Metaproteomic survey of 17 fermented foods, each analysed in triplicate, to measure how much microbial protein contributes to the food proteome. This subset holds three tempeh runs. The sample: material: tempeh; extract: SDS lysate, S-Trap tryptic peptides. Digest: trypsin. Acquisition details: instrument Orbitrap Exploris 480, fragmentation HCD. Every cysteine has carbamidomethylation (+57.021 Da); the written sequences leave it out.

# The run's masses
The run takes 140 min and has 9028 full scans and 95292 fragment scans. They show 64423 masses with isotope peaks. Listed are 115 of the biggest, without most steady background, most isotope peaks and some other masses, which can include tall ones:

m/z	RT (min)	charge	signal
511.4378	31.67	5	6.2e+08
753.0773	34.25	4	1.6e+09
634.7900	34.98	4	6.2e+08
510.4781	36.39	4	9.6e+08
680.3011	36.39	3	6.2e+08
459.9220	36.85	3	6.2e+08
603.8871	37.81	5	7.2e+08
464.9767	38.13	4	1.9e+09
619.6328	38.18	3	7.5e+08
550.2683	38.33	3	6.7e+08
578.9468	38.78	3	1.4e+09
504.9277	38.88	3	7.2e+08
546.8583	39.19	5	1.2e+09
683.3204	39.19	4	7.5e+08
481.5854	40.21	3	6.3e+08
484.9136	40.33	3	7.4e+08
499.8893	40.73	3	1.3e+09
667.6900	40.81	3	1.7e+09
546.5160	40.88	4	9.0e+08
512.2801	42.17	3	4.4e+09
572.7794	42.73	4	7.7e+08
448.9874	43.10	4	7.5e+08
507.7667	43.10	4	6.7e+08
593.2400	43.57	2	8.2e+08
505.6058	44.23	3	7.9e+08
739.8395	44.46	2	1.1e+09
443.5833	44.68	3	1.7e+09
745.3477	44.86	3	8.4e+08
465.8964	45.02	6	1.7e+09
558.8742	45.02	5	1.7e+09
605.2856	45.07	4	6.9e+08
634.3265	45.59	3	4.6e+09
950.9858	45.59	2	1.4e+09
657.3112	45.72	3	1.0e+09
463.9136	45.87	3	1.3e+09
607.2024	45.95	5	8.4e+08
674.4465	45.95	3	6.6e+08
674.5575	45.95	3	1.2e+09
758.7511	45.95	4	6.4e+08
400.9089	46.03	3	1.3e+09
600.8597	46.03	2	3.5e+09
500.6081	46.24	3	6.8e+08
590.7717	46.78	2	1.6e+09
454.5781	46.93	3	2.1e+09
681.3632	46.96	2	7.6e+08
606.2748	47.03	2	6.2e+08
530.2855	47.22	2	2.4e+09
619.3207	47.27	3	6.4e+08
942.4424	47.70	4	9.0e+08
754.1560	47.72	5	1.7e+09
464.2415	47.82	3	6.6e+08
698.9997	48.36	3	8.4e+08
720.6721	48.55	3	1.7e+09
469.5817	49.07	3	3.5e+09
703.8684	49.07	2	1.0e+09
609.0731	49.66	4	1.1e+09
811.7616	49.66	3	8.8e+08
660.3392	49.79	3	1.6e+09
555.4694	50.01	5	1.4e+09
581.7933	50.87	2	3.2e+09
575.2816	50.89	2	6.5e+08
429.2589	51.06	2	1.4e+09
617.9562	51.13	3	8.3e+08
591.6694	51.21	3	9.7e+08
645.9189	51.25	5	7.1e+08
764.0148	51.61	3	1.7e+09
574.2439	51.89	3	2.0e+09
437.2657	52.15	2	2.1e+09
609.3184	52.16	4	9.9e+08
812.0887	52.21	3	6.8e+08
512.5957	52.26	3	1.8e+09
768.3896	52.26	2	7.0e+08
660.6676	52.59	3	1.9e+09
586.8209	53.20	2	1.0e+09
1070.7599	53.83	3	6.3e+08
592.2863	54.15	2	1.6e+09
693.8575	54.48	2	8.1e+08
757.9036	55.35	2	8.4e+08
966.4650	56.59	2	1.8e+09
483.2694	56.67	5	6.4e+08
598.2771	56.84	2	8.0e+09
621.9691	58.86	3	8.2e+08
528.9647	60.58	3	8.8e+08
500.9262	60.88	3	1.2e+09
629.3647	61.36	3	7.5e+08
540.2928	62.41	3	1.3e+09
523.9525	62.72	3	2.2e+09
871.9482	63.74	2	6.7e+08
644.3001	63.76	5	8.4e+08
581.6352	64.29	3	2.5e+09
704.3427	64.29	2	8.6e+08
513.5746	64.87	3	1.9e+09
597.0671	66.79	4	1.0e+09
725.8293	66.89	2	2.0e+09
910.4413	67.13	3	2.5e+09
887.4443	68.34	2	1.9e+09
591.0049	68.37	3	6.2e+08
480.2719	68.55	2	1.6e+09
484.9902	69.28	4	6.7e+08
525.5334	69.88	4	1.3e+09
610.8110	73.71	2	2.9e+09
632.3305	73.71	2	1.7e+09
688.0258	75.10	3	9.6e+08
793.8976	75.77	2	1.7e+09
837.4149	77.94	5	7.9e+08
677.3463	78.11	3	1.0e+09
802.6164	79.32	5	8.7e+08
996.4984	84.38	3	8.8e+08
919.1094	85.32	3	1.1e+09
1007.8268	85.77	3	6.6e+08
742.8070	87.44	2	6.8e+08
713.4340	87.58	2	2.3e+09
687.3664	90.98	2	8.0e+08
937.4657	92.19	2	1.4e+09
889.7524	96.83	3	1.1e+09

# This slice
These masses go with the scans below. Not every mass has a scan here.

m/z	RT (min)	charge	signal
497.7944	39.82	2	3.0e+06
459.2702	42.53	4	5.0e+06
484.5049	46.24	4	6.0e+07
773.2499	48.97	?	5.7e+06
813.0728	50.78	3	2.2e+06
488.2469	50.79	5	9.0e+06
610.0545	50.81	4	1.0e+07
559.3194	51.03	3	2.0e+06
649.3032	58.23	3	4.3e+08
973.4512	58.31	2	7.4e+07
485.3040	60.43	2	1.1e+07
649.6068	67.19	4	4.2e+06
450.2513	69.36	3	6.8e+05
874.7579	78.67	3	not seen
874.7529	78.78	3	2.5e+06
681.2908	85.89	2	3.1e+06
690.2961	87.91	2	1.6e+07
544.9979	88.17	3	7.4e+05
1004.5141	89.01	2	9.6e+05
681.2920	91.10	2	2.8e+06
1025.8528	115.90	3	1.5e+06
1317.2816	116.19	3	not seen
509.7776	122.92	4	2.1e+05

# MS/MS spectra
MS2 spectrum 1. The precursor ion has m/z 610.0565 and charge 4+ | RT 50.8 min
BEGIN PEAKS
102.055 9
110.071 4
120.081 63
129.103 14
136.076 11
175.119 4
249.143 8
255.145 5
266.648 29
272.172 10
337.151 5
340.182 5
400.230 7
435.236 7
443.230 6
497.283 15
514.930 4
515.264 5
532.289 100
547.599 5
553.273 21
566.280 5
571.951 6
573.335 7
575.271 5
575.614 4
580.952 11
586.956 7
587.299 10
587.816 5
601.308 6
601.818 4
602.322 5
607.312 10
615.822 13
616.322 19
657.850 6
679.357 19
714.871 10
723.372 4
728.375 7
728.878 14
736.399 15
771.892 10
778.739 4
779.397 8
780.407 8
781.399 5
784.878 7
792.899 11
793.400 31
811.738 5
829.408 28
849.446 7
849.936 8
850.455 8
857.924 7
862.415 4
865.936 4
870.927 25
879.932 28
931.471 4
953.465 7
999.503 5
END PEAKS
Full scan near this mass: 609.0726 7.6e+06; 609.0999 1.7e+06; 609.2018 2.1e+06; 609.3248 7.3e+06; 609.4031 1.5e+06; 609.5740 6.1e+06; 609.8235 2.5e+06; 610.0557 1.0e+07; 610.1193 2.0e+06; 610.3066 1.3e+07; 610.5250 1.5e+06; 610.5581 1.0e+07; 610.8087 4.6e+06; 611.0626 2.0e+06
Shortlist:
1. PDKGENHARPVLGGNDTFPYPR - probable
Labelled peaks: y1+ 175.119 | y2+ 272.172 | y3+ 435.236 | y4+ 532.289 | y4++ 266.648 | y5+ 679.357 | y5++ 340.182 | y6+ 780.407 | b11++ 601.308 | b12++ 657.850 | b14++ 714.871 | b15++ 771.892 | b15+++ 514.930 | b16++ 829.408 | b16+++ 553.273 | b17++ 879.932 | b17+++ 586.956 | b18++ 953.465 | y2-NH3+ 255.145 | y4-NH3+ 515.264 | b17-H2O++ 870.927 | immonium E 102.055 | immonium H 110.071 | immonium F 120.081 | immonium Y 136.076

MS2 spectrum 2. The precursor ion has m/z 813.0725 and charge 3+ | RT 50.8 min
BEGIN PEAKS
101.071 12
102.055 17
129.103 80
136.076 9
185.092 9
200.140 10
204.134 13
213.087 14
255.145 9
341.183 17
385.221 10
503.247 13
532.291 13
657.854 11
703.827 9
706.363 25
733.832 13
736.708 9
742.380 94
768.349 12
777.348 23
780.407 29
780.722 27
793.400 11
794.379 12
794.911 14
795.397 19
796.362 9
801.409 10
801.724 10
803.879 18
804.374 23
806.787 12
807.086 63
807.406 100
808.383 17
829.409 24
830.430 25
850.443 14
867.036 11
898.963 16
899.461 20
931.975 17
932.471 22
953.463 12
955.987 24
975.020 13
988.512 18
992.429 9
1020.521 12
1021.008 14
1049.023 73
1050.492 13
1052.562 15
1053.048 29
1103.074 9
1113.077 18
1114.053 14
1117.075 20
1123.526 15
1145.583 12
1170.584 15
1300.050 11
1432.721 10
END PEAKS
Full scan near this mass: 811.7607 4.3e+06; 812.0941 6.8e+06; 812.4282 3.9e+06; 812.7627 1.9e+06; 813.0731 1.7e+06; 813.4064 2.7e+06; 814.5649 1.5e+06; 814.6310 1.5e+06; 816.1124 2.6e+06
The same neutral mass as scan 1, in a different charge state and at about the same time. Recurring here: scan 1's b12++, b16++, b18++, y4+ and y6+.
Shortlist:
1. PDKGENHARPVLGGNDTFPYPR - confident
Labelled peaks: y4+ 532.291 | y6+ 780.407 | y10+ 1123.526 | y13+ 1432.721 | y14++ 794.911 | y15++ 830.430 | y16++ 898.963 | y17++ 955.987 | y18++ 1020.521 | y19++ 1049.023 | y20++ 1113.077 | y20+++ 742.380 | y21++ 1170.584 | y21+++ 780.722 | b2+ 213.087 | b3+ 341.183 | b9++ 503.247 | b12++ 657.854 | b16++ 829.409 | b18++ 953.463 | y2-NH3+ 255.145 | b14-NH3++ 706.363 | a2+ 185.092 | prec-NH3+++ 807.406 | immonium E 102.055 | immonium Y 136.076 | y16++ M+1 899.461

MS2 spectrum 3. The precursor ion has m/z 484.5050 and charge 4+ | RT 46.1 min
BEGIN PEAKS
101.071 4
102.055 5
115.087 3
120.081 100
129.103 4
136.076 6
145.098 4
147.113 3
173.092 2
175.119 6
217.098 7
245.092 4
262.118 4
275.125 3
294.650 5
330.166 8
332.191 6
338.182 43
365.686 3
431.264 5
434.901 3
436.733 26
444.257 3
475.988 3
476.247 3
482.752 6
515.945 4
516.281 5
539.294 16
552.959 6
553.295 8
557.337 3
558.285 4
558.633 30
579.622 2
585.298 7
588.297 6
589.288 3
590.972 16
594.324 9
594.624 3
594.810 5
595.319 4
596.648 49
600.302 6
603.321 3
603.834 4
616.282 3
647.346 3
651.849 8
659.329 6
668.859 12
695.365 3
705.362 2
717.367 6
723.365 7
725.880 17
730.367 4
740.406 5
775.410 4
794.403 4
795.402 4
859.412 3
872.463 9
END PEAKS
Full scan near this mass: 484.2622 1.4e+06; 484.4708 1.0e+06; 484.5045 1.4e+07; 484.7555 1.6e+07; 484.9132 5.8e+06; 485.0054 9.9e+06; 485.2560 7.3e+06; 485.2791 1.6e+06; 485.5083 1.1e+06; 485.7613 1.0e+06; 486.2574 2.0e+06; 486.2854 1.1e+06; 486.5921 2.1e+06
Shortlist:
1. FNQRSPQLQNLRDYR - confident
Labelled peaks: y1+ 175.119 | y2+ 338.182 | y7++ 482.752 | y8++ 539.294 | y9++ 603.321 | y10++ 651.849 | y10+++ 434.901 | y11++ 695.365 | y12+++ 515.945 | y13+++ 558.633 | y14+++ 596.648 | b2+ 262.118 | b6+ 730.367 | b6++ 365.686 | y5-NH3+ 705.362 | y9-H2O++ 594.324 | y9-NH3++ 594.810 | b2-NH3+ 245.092 | b5-NH3+ 616.282 | immonium Q 101.071 | immonium F 120.081 | immonium Y 136.076 | y12+++ M+1 516.281
Likely interfering peptide: HHLAEAAEYVGQK (3+, m/z 484.91): y1+ 147.113 | b2+ 275.125 | y3+ 332.191 | y4+ 431.264 | b6+ 659.329 | y6+ 723.365 | y7+ 794.403 | b8+ 859.412

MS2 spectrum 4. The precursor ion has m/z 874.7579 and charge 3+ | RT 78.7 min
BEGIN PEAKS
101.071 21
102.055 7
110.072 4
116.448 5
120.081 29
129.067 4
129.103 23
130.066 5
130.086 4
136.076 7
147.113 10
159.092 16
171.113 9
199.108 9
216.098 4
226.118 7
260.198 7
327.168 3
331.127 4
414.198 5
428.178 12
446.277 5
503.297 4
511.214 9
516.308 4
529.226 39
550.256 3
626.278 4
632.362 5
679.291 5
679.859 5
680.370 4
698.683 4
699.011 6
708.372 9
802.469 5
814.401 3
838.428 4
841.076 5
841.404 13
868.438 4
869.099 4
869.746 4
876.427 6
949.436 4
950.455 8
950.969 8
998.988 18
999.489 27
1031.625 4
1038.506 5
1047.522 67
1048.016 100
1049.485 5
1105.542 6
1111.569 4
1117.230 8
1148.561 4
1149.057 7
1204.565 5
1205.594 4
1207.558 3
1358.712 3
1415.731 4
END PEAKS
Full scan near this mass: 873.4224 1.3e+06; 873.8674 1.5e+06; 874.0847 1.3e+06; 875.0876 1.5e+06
Shortlist:
1. TPQSDPPPEEEGPDDTKGIWWLK - probable
Labelled peaks: y1+ 147.113 | y2+ 260.198 | y3+ 446.277 | y4+ 632.362 | y6+ 802.469 | y8++ 516.308 | y11+ 1358.712 | y11++ 679.859 | y12+ 1415.731 | y12++ 708.372 | y16++ 950.455 | y17++ 998.988 | y18++ 1047.522 | y20++ 1148.561 | b2+ 199.108 | b3+ 327.168 | b4+ 414.198 | b5+ 529.226 | b6+ 626.278 | b9+ 949.436 | y1-H2O+ 129.103 | y1-NH3+ 130.086 | y18-H2O++ 1038.506 | b5-H2O+ 511.214 | a2+ 171.113 | int. QS 216.098 | int. PQ 226.118 | int. QSD 331.127 | int. PQSD 428.178 | int. PPPEE 550.256 | int. PPPEEE 679.291 | immonium Q 101.071 | immonium E 102.055 | immonium W 159.092 | y17++ M+1 999.489 | y18++ M+1 1048.016 | y20++ M+1 1149.057

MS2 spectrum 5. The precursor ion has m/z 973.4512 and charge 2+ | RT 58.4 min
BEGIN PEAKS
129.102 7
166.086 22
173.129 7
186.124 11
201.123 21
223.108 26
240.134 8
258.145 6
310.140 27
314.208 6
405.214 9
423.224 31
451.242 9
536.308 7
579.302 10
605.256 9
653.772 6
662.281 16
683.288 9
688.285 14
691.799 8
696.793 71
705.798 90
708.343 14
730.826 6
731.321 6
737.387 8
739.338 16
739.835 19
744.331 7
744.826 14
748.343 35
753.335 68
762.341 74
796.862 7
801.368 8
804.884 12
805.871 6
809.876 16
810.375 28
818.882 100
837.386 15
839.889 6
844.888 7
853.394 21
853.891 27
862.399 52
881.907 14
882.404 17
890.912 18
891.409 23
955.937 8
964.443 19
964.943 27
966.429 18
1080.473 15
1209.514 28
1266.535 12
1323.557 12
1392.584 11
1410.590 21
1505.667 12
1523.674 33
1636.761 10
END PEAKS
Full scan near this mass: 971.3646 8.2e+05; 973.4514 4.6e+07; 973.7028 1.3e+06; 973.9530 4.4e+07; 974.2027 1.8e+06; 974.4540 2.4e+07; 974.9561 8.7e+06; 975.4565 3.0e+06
Shortlist:
1. GKHQQEEENEGGSILSGF - confident
Labelled peaks: y1+ 166.086 | y2+ 223.108 | y3+ 310.140 | y4+ 423.224 | y5+ 536.308 | y8+ 737.387 | b2+ 186.124 | b4+ 451.242 | b5+ 579.302 | b6+ 708.343 | b7+ 837.386 | b8+ 966.429 | b9+ 1080.473 | b10+ 1209.514 | b10++ 605.256 | b11+ 1266.535 | b12+ 1323.557 | b12++ 662.281 | b13+ 1410.590 | b13++ 705.798 | b14+ 1523.674 | b14++ 762.341 | b15+ 1636.761 | b15++ 818.882 | b16++ 862.399 | b17++ 890.912 | y4-H2O+ 405.214 | b12-NH3++ 653.772 | b13-H2O+ 1392.584 | b13-H2O++ 696.793 | b14-H2O+ 1505.667 | b14-H2O++ 753.335 | b15-H2O++ 809.876 | b15-NH3++ 810.375 | b16-H2O++ 853.394 | b16-NH3++ 853.891 | b17-H2O++ 881.907 | b17-NH3++ 882.404 | prec-H2O++ 964.443 | prec-NH3++ 964.943 | int. SI-CO 173.129 | int. SI 201.123 | int. GSI-H2O 240.134 | int. GSI 258.145 | int. SIL 314.208 | b17++ M+1 891.409

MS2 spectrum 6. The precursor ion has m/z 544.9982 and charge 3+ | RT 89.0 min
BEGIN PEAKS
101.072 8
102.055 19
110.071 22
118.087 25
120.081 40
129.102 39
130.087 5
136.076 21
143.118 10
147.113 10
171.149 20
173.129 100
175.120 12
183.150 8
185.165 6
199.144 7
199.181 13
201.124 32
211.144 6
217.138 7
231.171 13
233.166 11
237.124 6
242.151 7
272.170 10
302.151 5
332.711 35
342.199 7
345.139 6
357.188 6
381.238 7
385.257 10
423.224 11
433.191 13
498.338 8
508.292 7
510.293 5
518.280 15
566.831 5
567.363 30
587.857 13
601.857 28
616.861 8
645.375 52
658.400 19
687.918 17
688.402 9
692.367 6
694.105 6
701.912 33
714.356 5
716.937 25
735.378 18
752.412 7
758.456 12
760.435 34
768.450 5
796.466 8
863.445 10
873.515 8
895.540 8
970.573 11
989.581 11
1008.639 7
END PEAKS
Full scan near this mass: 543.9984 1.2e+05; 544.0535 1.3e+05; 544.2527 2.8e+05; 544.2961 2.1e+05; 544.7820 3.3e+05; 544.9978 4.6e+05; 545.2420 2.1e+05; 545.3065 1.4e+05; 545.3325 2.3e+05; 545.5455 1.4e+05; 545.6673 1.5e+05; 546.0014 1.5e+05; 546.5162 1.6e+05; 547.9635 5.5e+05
Shortlist:
1. SLASRLPAVLSHGIIV - confident
Labelled peaks: y1+ 118.087 | y2+ 231.171 | y14++ 716.937 | b2+ 201.124 | b8+ 796.466 | b9+ 895.540 | b12++ 616.861 | b13++ 645.375 | b14++ 701.912 | b15++ 758.456 | a2+ 173.129 | immonium H 110.071

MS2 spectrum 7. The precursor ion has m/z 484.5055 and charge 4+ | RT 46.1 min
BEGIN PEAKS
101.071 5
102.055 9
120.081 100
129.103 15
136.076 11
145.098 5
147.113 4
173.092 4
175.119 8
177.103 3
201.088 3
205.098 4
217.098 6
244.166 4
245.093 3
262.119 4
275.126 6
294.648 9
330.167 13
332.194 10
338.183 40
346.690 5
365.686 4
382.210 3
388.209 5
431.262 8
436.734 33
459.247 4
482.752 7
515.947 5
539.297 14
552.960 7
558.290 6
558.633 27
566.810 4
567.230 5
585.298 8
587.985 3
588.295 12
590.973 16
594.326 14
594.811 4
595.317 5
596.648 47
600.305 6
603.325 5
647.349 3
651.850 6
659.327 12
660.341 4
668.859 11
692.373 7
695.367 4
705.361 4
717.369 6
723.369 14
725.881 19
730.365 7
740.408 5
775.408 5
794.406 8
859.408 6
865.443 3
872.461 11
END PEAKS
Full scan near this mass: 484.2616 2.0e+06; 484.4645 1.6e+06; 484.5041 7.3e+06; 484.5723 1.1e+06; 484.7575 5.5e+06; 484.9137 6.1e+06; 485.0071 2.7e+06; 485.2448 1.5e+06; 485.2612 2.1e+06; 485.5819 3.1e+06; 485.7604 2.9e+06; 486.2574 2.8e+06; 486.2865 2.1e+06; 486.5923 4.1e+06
The same precursor as scan 3 and at about the same time. The peaks in common include scan 3's y7++, y8++, y9++, y10++, y11++, y12+++, y13+++ and y14+++.
Shortlist:
1. FNQRSPQLQNLRDYR - confident
Labelled peaks: y1+ 175.119 | y2+ 338.183 | y7++ 482.752 | y8++ 539.297 | y9++ 603.325 | y10++ 651.850 | y11++ 695.367 | y12+++ 515.947 | y13+++ 558.633 | y14+++ 596.648 | b2+ 262.119 | b6+ 730.365 | b6++ 365.686 | y9-NH3++ 594.811 | b2-NH3+ 245.093 | immonium Q 101.071 | immonium F 120.081 | immonium Y 136.076 | y9-NH3++ M+1 595.317
Likely interfering peptide: HHLAEAAEYVGQK (3+, m/z 484.91): y1+ 147.113 | b2+ 275.126 | y3+ 332.194 | b3+ 388.209 | y4+ 431.262 | b4+ 459.247 | y5+ 594.326 | b6+ 659.327 | y6+ 723.369 | y7+ 794.406 | b8+ 859.408 | y8+ 865.443

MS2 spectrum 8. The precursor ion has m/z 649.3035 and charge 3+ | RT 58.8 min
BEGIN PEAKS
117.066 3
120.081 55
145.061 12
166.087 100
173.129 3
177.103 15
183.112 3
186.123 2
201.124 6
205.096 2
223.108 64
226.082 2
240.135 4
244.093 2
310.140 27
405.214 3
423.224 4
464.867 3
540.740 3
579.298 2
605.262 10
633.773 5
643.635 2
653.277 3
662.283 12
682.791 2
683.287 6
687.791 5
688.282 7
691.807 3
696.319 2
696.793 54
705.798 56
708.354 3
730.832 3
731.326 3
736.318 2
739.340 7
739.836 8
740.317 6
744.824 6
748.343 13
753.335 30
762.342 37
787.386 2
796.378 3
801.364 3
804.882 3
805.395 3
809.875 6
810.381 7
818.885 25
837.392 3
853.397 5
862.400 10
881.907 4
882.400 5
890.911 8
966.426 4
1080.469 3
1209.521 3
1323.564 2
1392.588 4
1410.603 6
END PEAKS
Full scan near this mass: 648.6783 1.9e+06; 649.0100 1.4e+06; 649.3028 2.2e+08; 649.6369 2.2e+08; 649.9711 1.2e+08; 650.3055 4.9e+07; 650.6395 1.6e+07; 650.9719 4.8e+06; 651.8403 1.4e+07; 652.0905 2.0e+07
Same neutral mass as scan 5, at another charge and at about the same time. Shared peaks include scan 5's b14++, b15++, b16++, b17++, y1+, y2+, y3+ and y4+.
Shortlist:
1. GKHQQEEENEGGSILSGF - confident
Labelled peaks: y1+ 166.087 | y2+ 223.108 | y3+ 310.140 | y4+ 423.224 | b2+ 186.123 | b5+ 579.298 | b6+ 708.354 | b7+ 837.392 | b8+ 966.426 | b9+ 1080.469 | b9++ 540.740 | b10+ 1209.521 | b10++ 605.262 | b11++ 633.773 | b12+ 1323.564 | b12++ 662.283 | b13+ 1410.603 | b13++ 705.798 | b14++ 762.342 | b15++ 818.885 | b16++ 862.400 | b17++ 890.911 | y2-H2O+ 205.096 | y4-H2O+ 405.214 | b12-H2O++ 653.277 | b13-H2O+ 1392.588 | b13-H2O++ 696.793 | b14-H2O++ 753.335 | b15-H2O++ 809.875 | b15-NH3++ 810.381 | b16-H2O++ 853.397 | b17-H2O++ 881.907 | b17-NH3++ 882.400 | prec-NH3+++ 643.635 | int. GS-CO 117.066 | int. GS 145.061 | int. SI-CO 173.129 | int. SI-H2O 183.112 | int. SI 201.124 | int. EN-H2O 226.082 | int. EN 244.093 | immonium F 120.081

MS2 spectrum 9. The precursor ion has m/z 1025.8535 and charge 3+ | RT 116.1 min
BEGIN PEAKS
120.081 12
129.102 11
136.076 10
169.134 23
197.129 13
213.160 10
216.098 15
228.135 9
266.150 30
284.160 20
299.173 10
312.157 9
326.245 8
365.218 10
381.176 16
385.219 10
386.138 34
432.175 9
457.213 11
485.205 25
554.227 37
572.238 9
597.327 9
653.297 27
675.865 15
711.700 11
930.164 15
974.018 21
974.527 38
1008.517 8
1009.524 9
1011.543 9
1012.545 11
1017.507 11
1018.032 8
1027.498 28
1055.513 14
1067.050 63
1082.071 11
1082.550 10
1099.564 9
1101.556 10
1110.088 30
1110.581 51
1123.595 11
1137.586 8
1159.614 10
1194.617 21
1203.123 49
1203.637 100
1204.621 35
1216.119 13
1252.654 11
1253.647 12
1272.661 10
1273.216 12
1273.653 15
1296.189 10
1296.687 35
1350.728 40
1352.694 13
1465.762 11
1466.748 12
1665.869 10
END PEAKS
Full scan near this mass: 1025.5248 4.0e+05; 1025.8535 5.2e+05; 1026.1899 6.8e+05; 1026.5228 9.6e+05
Shortlist:
1. (ac)-MDPVSVWGNTPLATVDPEIHDLIEKEK - probable
Labelled peaks: y8+ 1011.543 | y11+ 1350.728 | y11++ 675.865 | y12+ 1465.762 | y14+ 1665.869 | y17++ 974.018 | y20++ 1110.088 | y21++ 1203.123 | y22++ 1252.654 | b3+ 386.138 | b4+ 485.205 | b5+ 572.238 | y1-H2O+ 129.102 | y20-NH3++ 1101.556 | y21-NH3++ 1194.617 | b5-H2O+ 554.227 | b6-H2O+ 653.297 | a4+ 457.213 | int. PVS-H2O 266.150 | int. PVS 284.160 | int. DPV 312.157 | int. PLATVD 597.327 | y17++ M+1 974.527 | y8+ M+1 1012.545 | y20++ M+1 1110.581

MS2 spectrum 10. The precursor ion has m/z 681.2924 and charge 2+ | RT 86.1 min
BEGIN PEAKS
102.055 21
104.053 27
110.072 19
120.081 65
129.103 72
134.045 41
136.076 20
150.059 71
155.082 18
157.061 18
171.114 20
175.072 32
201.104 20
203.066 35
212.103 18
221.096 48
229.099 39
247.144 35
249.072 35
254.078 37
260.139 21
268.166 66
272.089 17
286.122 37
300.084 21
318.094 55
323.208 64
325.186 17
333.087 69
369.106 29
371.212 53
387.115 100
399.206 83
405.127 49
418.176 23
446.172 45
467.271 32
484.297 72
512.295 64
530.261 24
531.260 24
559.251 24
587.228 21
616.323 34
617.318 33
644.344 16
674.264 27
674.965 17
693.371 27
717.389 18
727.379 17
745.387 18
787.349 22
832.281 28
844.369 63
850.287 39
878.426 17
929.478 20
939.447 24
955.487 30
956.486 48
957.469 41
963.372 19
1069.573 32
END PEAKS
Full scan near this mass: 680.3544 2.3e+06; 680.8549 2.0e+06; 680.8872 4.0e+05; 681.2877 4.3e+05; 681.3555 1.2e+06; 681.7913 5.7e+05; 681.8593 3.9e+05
Shortlist:
1. LGPMIGCDLSS(-h2o)DD - probable
Labelled peaks: y1+ 134.045 | y2+ 249.072 | y3+ 318.094 | y4+ 405.127 | y8+ 850.287 | y9+ 963.372 | b2+ 171.114 | b3+ 268.166 | b4+ 399.206 | b5+ 512.295 | b8+ 844.369 | y3-H2O+ 300.084 | y4-H2O+ 387.115 | y8-H2O+ 832.281 | b9-H2O+ 939.447 | a4+ 371.212 | a5+ 484.297 | int. SS(-h2o)D-H2O 254.078 | int. SS(-h2o)D 272.089 | int. GPM 286.122 | int. GCD 333.087 | int. IGCD 446.172 | int. PMIGCD 674.264 | immonium M 104.053

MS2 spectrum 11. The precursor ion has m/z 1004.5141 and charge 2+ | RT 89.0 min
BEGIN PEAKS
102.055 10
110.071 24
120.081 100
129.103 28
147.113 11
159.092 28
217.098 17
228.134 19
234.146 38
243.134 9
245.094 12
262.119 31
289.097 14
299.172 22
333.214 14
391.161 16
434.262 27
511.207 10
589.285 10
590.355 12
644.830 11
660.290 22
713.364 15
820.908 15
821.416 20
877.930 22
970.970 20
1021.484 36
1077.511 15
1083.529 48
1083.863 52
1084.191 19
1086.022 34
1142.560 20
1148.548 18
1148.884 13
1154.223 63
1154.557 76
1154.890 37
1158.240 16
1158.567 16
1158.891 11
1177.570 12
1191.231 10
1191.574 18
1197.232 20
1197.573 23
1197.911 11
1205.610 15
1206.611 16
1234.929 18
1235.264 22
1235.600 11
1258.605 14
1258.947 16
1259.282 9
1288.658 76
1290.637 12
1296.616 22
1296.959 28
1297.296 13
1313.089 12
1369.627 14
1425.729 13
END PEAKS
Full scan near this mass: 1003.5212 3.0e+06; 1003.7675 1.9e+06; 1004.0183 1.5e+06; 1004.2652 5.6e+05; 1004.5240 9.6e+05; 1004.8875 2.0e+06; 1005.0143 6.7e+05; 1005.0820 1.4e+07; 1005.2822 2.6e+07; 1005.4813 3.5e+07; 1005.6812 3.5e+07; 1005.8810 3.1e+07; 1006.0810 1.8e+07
Shortlist: unidentified

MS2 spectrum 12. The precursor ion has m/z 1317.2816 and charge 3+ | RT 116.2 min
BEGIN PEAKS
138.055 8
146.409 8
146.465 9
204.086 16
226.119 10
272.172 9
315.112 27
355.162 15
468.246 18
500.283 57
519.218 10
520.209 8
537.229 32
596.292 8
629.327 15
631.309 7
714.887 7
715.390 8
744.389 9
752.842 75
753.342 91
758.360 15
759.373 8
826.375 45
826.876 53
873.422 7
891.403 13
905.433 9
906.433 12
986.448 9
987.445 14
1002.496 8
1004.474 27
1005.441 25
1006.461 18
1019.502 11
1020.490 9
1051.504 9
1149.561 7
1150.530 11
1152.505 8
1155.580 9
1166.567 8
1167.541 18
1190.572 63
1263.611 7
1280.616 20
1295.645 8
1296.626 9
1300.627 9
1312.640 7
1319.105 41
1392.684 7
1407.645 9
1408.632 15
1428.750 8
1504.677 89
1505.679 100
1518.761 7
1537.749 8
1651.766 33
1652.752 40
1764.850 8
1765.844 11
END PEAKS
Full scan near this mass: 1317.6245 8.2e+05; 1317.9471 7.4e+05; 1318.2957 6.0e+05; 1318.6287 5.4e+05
Shortlist:
1. SYTNAPQEIYIQQGSGIFGMIFPGCPSTFEEPQQK - probable
Labelled peaks: y4+ 500.283 | y5+ 629.327 | y6+ 758.360 | y7+ 905.433 | y10+ 1190.572 | y12+ 1407.645 | y13+ 1504.677 | y13++ 752.842 | y14+ 1651.766 | y14++ 826.375 | y15+ 1764.850 | b5+ 537.229 | b9+ 1004.474 | b10+ 1167.541 | b11+ 1280.616 | b5-H2O+ 519.218 | b5-NH3+ 520.209 | b9-H2O+ 986.448 | b9-NH3+ 987.445 | b11-NH3+ 1263.611 | int. PQ 226.119 | int. PGC 315.112 | int. PQE 355.162 | int. PQEI 468.246 | int. PQEIY 631.309 | y13++ M+1 753.342 | y14++ M+1 826.876 | y13+ M+1 1505.679 | y15+ M+1 1765.844

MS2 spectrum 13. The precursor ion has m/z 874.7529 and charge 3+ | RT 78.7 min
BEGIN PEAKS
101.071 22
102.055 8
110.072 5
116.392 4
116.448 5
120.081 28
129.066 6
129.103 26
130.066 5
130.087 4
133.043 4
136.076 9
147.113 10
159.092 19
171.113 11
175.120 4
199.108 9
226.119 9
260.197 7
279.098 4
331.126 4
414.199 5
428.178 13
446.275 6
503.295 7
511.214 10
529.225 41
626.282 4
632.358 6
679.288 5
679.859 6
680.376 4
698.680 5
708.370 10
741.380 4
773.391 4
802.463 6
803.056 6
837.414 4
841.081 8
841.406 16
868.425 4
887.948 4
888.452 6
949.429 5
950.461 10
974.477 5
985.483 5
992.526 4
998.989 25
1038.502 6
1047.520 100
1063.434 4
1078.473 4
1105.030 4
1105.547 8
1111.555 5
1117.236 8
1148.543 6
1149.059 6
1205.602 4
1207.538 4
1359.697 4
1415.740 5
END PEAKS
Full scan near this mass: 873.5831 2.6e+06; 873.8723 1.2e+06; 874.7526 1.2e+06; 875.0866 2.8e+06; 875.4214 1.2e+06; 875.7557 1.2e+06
Same precursor as scan 4 and at about the same time. The peaks in common include that scan's y6+, y11++, y12+, y12++, y16++, y17++, y18++ and y20++.
Shortlist:
1. TPQSDPPPEEEGPDDTKGIWWLK - confident
Labelled peaks: y1+ 147.113 | y2+ 260.197 | y3+ 446.275 | y4+ 632.358 | y6+ 802.463 | y11++ 679.859 | y12+ 1415.740 | y12++ 708.370 | y14++ 837.414 | y16++ 950.461 | y17++ 998.989 | y18++ 1047.520 | y19++ 1105.030 | y20++ 1148.543 | b2+ 199.108 | b4+ 414.199 | b5+ 529.225 | b6+ 626.282 | b9+ 949.429 | b10+ 1078.473 | y1-H2O+ 129.103 | y1-NH3+ 130.087 | y18-H2O++ 1038.502 | b5-H2O+ 511.214 | a2+ 171.113 | int. PQ 226.119 | int. QSD 331.126 | int. PQSD 428.178 | immonium Q 101.071 | immonium E 102.055 | immonium W 159.092

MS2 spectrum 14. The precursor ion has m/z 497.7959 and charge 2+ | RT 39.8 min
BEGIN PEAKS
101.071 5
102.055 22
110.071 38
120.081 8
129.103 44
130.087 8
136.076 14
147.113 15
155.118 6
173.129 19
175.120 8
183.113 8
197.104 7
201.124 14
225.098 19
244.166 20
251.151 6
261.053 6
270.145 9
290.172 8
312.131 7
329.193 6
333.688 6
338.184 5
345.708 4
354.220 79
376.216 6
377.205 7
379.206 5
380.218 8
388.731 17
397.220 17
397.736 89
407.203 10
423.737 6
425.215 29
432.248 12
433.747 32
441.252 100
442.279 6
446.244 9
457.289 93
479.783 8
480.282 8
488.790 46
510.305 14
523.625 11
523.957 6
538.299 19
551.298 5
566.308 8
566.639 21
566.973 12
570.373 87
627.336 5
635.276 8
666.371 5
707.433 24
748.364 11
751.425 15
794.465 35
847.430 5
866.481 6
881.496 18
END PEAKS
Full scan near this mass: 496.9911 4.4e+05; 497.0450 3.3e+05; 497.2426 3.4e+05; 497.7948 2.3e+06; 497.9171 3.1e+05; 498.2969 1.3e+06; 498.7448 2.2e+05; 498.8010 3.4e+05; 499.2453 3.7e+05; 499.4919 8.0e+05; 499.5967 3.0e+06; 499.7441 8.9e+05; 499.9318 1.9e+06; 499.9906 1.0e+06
Shortlist:
1. LSSHLGRPK - confident
Labelled peaks: y1+ 147.113 | y2+ 244.166 | y4+ 457.289 | y5+ 570.373 | y6+ 707.433 | y6++ 354.220 | y7+ 794.465 | y7++ 397.736 | y8+ 881.496 | y8++ 441.252 | b2+ 201.124 | b4+ 425.215 | b5+ 538.299 | b7+ 751.425 | b7++ 376.216 | y1-H2O+ 129.103 | y1-NH3+ 130.087 | y6-NH3++ 345.708 | y7-H2O++ 388.731 | y8-H2O++ 432.248 | b2-H2O+ 183.113 | b3-H2O+ 270.145 | b4-H2O+ 407.203 | a2+ 173.129 | a4+ 397.220 | a5+ 510.305 | prec-H2O++ 488.790 | int. SH-CO 197.104 | int. SH 225.098 | int. HL 251.151 | int. SSH 312.131 | int. SHL 338.184 | immonium H 110.071

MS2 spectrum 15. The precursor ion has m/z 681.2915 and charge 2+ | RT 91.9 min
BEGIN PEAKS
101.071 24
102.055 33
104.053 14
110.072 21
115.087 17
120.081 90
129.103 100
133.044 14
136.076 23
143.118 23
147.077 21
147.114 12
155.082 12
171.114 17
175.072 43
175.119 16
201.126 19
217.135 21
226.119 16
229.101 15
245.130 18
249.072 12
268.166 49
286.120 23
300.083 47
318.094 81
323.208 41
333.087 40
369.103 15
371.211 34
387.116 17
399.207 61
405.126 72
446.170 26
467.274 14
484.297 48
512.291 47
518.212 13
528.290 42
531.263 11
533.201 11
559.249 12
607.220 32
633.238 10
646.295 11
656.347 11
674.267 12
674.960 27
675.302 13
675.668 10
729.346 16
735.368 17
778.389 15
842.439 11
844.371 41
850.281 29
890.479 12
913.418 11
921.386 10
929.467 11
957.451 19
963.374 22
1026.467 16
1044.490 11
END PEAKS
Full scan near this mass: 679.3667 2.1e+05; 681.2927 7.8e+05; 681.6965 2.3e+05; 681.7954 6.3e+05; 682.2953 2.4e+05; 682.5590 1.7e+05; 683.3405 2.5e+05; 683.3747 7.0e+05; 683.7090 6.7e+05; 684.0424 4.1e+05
The same precursor as scan 10, but 6 min later. Recurring here: scan 10's b3+, b4+, b5+, b8+, y2+, y3+, y4+ and y9+.
Shortlist:
1. LGPMIGCDLSS(-h2o)DD - probable
Labelled peaks: y2+ 249.072 | y3+ 318.094 | y4+ 405.126 | y5+ 518.212 | y6+ 633.238 | y9+ 963.374 | b2+ 171.114 | b3+ 268.166 | b4+ 399.207 | b5+ 512.291 | b7+ 729.346 | b8+ 844.371 | b9+ 957.451 | b10+ 1044.490 | y3-H2O+ 300.083 | y4-H2O+ 387.116 | b10-H2O+ 1026.467 | a2+ 143.118 | a4+ 371.211 | a5+ 484.297 | int. GPM 286.120 | int. GCD 333.087 | int. IGCD 446.170 | int. PMIGCD 674.267 | immonium M 104.053 | immonium C(cam) 133.044

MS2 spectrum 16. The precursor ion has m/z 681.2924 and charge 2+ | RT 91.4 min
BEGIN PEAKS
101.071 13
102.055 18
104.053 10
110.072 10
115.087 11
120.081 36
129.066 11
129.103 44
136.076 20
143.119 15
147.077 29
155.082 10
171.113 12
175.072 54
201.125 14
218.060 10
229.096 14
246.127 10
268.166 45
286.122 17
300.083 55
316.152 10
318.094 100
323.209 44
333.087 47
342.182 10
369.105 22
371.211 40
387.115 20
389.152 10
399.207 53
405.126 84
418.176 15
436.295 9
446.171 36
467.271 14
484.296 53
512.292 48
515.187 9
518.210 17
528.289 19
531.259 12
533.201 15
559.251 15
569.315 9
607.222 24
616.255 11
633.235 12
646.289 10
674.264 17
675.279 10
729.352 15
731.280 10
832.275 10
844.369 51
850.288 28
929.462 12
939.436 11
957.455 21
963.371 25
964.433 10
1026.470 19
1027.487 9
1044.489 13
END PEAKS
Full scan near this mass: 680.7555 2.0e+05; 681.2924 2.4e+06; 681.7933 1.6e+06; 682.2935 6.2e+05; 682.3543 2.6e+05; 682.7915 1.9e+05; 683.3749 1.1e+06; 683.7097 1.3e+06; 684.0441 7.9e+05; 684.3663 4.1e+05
Shortlist:
1. LGPMIGCDLSS(-h2o)DD - possible
2. LGPMIGCDLSSD(-h2o)D - unlikely
3. LGPMIGCDLSSDD(-h2o) - unlikely
These differ only in where the modification sits.
Labelled peaks, taking the likeliest candidate: y3+ 318.094 | y4+ 405.126 | y5+ 518.210 | y6+ 633.235 | y8+ 850.288 | y9+ 963.371 | b2+ 171.113 | b3+ 268.166 | b4+ 399.207 | b5+ 512.292 | b6+ 569.315 | b8+ 844.369 | b9+ 957.455 | b10+ 1044.489 | y3-H2O+ 300.083 | y4-H2O+ 387.115 | y8-H2O+ 832.275 | b9-H2O+ 939.436 | b10-H2O+ 1026.470 | a2+ 143.119 | a4+ 371.211 | a5+ 484.296 | a9+ 929.462 | int. GP 155.082 | int. LS 201.125 | int. GC 218.060 | int. GPM 286.122 | int. DLS 316.152 | int. GCD 333.087 | int. CDL 389.152 | int. IGCD 446.171 | int. PMIGCD 674.264 | immonium M 104.053

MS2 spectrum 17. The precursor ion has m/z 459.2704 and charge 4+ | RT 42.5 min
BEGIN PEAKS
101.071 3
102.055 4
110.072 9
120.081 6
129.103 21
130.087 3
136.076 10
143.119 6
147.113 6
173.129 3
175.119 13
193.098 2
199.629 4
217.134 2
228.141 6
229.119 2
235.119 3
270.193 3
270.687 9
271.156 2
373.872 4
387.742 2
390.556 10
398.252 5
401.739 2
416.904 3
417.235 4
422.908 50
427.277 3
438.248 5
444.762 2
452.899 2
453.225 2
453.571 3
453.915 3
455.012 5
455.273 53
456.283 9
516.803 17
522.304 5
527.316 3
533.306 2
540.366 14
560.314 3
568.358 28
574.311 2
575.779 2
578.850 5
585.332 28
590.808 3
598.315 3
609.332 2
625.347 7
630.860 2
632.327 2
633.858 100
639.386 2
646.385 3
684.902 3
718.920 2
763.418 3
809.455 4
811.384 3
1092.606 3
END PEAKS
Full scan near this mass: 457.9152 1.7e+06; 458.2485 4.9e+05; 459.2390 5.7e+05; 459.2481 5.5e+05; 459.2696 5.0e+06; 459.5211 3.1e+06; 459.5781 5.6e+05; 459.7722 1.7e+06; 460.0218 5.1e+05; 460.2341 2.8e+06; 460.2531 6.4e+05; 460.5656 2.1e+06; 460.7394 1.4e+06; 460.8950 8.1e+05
Shortlist:
1. RIQGIPHLRPAEYKR - confident
Labelled peaks: y1+ 175.119 | y6+ 763.418 | y8++ 516.803 | y9++ 585.332 | y9+++ 390.556 | y10++ 633.858 | y10+++ 422.908 | b2+ 270.193 | b3+ 398.252 | b3++ 199.629 | b4+ 455.273 | b4++ 228.141 | b5+ 568.358 | b7++ 401.739 | b12++ 684.902 | y10-NH3++ 625.347 | b4-NH3+ 438.248 | a4+ 427.277 | a5+ 540.366 | prec-NH3++++ 455.012 | int. PH 235.119 | immonium Q 101.071 | immonium E 102.055 | immonium H 110.072 | immonium Y 136.076

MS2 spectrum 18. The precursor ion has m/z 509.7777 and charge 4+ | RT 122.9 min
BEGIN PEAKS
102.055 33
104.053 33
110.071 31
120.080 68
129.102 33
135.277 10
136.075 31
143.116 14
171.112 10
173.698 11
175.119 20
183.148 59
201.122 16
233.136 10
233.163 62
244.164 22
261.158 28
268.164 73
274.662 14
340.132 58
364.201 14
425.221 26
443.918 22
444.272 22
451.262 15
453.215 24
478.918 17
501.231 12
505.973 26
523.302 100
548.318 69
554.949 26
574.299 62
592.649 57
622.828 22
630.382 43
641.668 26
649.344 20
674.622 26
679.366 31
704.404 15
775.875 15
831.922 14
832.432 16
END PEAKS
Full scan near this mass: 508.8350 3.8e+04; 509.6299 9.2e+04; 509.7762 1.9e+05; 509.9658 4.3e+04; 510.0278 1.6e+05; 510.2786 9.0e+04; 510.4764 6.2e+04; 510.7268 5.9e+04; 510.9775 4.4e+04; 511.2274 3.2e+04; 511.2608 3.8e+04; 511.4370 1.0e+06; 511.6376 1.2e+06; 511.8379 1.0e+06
Shortlist: none found

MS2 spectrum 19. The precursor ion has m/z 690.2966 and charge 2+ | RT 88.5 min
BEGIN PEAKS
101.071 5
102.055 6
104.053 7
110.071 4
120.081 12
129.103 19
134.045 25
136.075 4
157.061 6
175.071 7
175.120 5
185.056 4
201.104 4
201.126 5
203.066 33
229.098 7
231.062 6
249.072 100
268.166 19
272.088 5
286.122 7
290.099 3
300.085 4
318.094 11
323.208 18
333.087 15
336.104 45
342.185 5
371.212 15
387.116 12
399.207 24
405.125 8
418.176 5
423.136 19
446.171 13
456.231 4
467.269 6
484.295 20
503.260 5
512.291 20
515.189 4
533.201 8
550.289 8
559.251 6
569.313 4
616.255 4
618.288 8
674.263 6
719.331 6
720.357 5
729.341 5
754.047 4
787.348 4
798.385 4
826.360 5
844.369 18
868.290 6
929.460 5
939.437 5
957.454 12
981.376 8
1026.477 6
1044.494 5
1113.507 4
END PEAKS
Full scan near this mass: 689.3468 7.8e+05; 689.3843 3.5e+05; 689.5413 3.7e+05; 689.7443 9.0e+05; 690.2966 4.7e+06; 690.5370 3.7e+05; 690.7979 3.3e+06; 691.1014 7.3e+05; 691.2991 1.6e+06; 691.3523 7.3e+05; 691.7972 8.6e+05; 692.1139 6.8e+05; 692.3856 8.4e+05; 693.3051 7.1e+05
Compared with scan 10, this peptide measures about 18.01 Da heavier. The peaks in common include scan 10's b3+, b4+, b5+, b8+, y1+ and y2+. Shifted by that mass: scan 10's y3+ to 336.104, y4+ to 423.136, y9+ to 981.376.
Shortlist:
1. LGPMIGCDLSSDD - confident
Labelled peaks: y1+ 134.045 | y2+ 249.072 | y3+ 336.104 | y4+ 423.136 | y9+ 981.376 | b3+ 268.166 | b4+ 399.207 | b5+ 512.291 | b6+ 569.313 | b7+ 729.341 | b8+ 844.369 | b9+ 957.454 | b10+ 1044.494 | y2-H2O+ 231.062 | y3-H2O+ 318.094 | y4-H2O+ 405.125 | b8-H2O+ 826.360 | b9-H2O+ 939.437 | b10-H2O+ 1026.477 | b11-H2O+ 1113.507 | a4+ 371.212 | a5+ 484.295 | a9+ 929.460 | int. SS-H2O 157.061 | int. SS 175.071 | int. SD-H2O 185.056 | int. SD 203.066 | int. SSD-H2O 272.088 | int. GPM 286.122 | int. SSD 290.099 | int. GCD 333.087 | int. PMI 342.185 | int. IGCD 446.171 | int. PMIGCD 674.263 | immonium M 104.053

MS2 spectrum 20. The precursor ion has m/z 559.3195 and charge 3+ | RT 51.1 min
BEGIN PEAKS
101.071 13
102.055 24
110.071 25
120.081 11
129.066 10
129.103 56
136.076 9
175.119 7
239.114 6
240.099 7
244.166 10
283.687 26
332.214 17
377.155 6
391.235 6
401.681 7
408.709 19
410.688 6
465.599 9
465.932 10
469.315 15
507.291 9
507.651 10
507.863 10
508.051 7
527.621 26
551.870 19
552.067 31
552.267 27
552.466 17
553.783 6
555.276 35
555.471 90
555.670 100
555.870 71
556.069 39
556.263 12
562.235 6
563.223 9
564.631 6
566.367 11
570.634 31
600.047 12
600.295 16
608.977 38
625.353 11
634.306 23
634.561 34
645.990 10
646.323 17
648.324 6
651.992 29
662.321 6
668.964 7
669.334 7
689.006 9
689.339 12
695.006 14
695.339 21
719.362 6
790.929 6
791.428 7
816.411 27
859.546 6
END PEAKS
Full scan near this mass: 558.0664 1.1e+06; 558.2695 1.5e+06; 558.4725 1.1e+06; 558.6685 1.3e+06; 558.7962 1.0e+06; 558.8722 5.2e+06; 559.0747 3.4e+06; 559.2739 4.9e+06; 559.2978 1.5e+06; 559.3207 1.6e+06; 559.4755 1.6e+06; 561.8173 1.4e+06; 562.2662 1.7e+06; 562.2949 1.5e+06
Shortlist:
1. KAVAVPPPVPAAAEETK selected as M+1 - likely
Labelled peaks: y6+ 648.324 | y7+ 719.362 | y8+ 816.411 | y8++ 408.709 | b5+ 469.315 | b6+ 566.367 | b6++ 283.687 | b7++ 332.214 | b9+ 859.546 | y1-H2O+ 129.103 | immonium E 102.055

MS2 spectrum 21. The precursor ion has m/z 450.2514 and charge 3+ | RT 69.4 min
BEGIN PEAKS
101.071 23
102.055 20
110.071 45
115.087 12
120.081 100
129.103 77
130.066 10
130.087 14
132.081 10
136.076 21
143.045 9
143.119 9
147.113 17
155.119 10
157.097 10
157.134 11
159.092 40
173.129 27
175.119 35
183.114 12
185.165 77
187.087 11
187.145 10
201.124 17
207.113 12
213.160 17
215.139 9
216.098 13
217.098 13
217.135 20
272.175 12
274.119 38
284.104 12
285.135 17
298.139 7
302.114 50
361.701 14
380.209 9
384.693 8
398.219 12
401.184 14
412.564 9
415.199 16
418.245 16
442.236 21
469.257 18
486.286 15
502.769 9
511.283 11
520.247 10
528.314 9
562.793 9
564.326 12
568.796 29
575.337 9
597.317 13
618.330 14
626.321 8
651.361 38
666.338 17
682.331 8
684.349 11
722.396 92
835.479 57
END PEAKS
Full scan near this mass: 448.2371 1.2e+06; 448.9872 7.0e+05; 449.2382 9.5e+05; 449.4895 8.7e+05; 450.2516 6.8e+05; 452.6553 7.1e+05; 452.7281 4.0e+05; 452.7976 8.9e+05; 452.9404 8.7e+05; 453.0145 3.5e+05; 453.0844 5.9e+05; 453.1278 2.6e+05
Shortlist:
1. IVDWLASNFKR - confident
Labelled peaks: y1+ 175.119 | y4+ 564.326 | y5+ 651.361 | y6+ 722.396 | y6++ 361.701 | y7+ 835.479 | y7++ 418.245 | y8++ 511.283 | y9++ 568.796 | y10++ 618.330 | b2+ 213.160 | y3-NH3++ 217.135 | y8-NH3++ 502.769 | a2+ 185.165 | int. DW-CO 274.119 | int. DW 302.114 | int. VDW 401.184 | int. DWL 415.199 | immonium F 120.081 | immonium W 159.092

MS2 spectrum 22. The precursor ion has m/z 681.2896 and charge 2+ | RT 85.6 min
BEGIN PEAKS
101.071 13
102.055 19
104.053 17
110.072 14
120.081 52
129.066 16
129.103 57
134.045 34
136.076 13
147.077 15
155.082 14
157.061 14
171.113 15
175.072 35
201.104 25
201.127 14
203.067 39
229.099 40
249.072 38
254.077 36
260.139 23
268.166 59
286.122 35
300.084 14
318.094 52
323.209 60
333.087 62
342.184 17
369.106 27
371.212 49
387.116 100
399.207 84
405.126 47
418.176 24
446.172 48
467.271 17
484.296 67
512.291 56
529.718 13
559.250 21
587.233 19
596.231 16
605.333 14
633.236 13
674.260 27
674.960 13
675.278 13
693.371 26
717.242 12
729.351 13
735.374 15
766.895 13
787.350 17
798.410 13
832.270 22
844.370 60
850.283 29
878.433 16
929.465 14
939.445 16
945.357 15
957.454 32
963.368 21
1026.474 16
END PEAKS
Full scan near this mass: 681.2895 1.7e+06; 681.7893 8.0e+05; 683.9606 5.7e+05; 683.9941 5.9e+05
The same precursor as scan 15, but 6 min earlier. The peaks in common include that scan's b7+, b8+, b9+, y2+, y3+, y4+, y6+ and y9+.
Shortlist:
1. LGPMIGCDLSS(-h2o)DD - probable
Labelled peaks: y1+ 134.045 | y2+ 249.072 | y3+ 318.094 | y4+ 405.126 | y6+ 633.236 | y8+ 850.283 | y9+ 963.368 | b2+ 171.113 | b3+ 268.166 | b4+ 399.207 | b5+ 512.291 | b7+ 729.351 | b8+ 844.370 | b9+ 957.454 | y3-H2O+ 300.084 | y4-H2O+ 387.116 | y9-H2O+ 945.357 | b9-H2O+ 939.445 | b10-H2O+ 1026.474 | a4+ 371.212 | a5+ 484.296 | a9+ 929.465 | int. SS(-h2o)-CO 129.066 | int. GP 155.082 | int. SS(-h2o) 157.061 | int. PM-CO 201.104 | int. PM 229.099 | int. GPM 286.122 | int. GCD 333.087 | int. PMI 342.184 | int. IGCD 446.172 | int. PMIGCD 674.260 | immonium M 104.053

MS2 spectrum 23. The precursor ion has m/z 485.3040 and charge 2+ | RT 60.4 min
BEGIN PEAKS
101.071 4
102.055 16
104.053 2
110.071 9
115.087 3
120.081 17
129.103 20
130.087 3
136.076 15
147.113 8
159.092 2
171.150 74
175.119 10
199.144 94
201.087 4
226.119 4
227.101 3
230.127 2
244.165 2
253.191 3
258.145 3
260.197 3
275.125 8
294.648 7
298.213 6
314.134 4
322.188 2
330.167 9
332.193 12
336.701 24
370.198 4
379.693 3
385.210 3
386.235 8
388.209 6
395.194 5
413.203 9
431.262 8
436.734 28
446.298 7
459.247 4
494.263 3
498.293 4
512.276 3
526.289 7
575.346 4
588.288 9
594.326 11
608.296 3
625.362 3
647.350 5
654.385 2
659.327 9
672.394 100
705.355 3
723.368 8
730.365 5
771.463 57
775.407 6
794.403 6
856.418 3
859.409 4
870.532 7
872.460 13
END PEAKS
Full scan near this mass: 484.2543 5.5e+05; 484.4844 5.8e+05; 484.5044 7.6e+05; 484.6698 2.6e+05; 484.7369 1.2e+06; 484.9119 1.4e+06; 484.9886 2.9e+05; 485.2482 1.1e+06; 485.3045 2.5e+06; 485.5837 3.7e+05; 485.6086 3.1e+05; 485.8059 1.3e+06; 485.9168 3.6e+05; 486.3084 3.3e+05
Shortlist:
1. VVVPESVLK - probable
Labelled peaks: y1+ 147.113 | y2+ 260.197 | y4+ 446.298 | y5+ 575.346 | y6+ 672.394 | y6++ 336.701 | y7+ 771.463 | y7++ 386.235 | y8+ 870.532 | b2+ 199.144 | b3+ 298.213 | y1-H2O+ 129.103 | y1-NH3+ 130.087 | y6-H2O+ 654.385 | a2+ 171.150 | int. PE 227.101 | int. PES 314.134 | int. VPES 413.203 | int. PESVL 526.289 | immonium E 102.055
Likely interfering peptide: HHLAEAAEYVGQK (3+, m/z 484.91): b2+ 275.125 | y3+ 332.193 | b3+ 388.209 | y4+ 431.262 | b4+ 459.247 | b5+ 588.288 | y5+ 594.326 | b6+ 659.327 | y6+ 723.368 | b7+ 730.365 | y7+ 794.403 | b8+ 859.409

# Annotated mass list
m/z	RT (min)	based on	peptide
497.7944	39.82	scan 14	LSSHLGRPK
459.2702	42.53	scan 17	RIQGIPHLRPAEYKR
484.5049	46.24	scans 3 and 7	FNQRSPQLQNLRDYR
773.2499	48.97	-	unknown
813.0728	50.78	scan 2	PDKGENHARPVLGGNDTFPYPR
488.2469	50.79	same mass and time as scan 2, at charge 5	PDKGENHARPVLGGNDTFPYPR
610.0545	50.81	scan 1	PDKGENHARPVLGGNDTFPYPR
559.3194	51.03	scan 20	KAVAVPPPVPAAAEETK selected as M+1 (uncertain)
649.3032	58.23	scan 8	GKHQQEEENEGGSILSGF
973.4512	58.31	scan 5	GKHQQEEENEGGSILSGF
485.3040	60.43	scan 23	VVVPESVLK
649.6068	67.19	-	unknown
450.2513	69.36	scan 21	IVDWLASNFKR
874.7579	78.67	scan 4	TPQSDPPPEEEGPDDTKGIWWLK
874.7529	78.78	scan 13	TPQSDPPPEEEGPDDTKGIWWLK
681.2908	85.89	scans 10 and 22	LGPMIGCDLSS(-h2o)DD
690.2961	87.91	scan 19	LGPMIGCDLSSDD
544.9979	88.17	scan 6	SLASRLPAVLSHGIIV
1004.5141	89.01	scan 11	unknown
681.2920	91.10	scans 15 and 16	LGPMIGCDLSS(-h2o)DD
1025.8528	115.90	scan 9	(ac)-MDPVSVWGNTPLATVDPEIHDLIEKEK
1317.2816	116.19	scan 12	SYTNAPQEIYIQQGSGIFGMIFPGCPSTFEEPQQK
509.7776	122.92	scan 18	unknown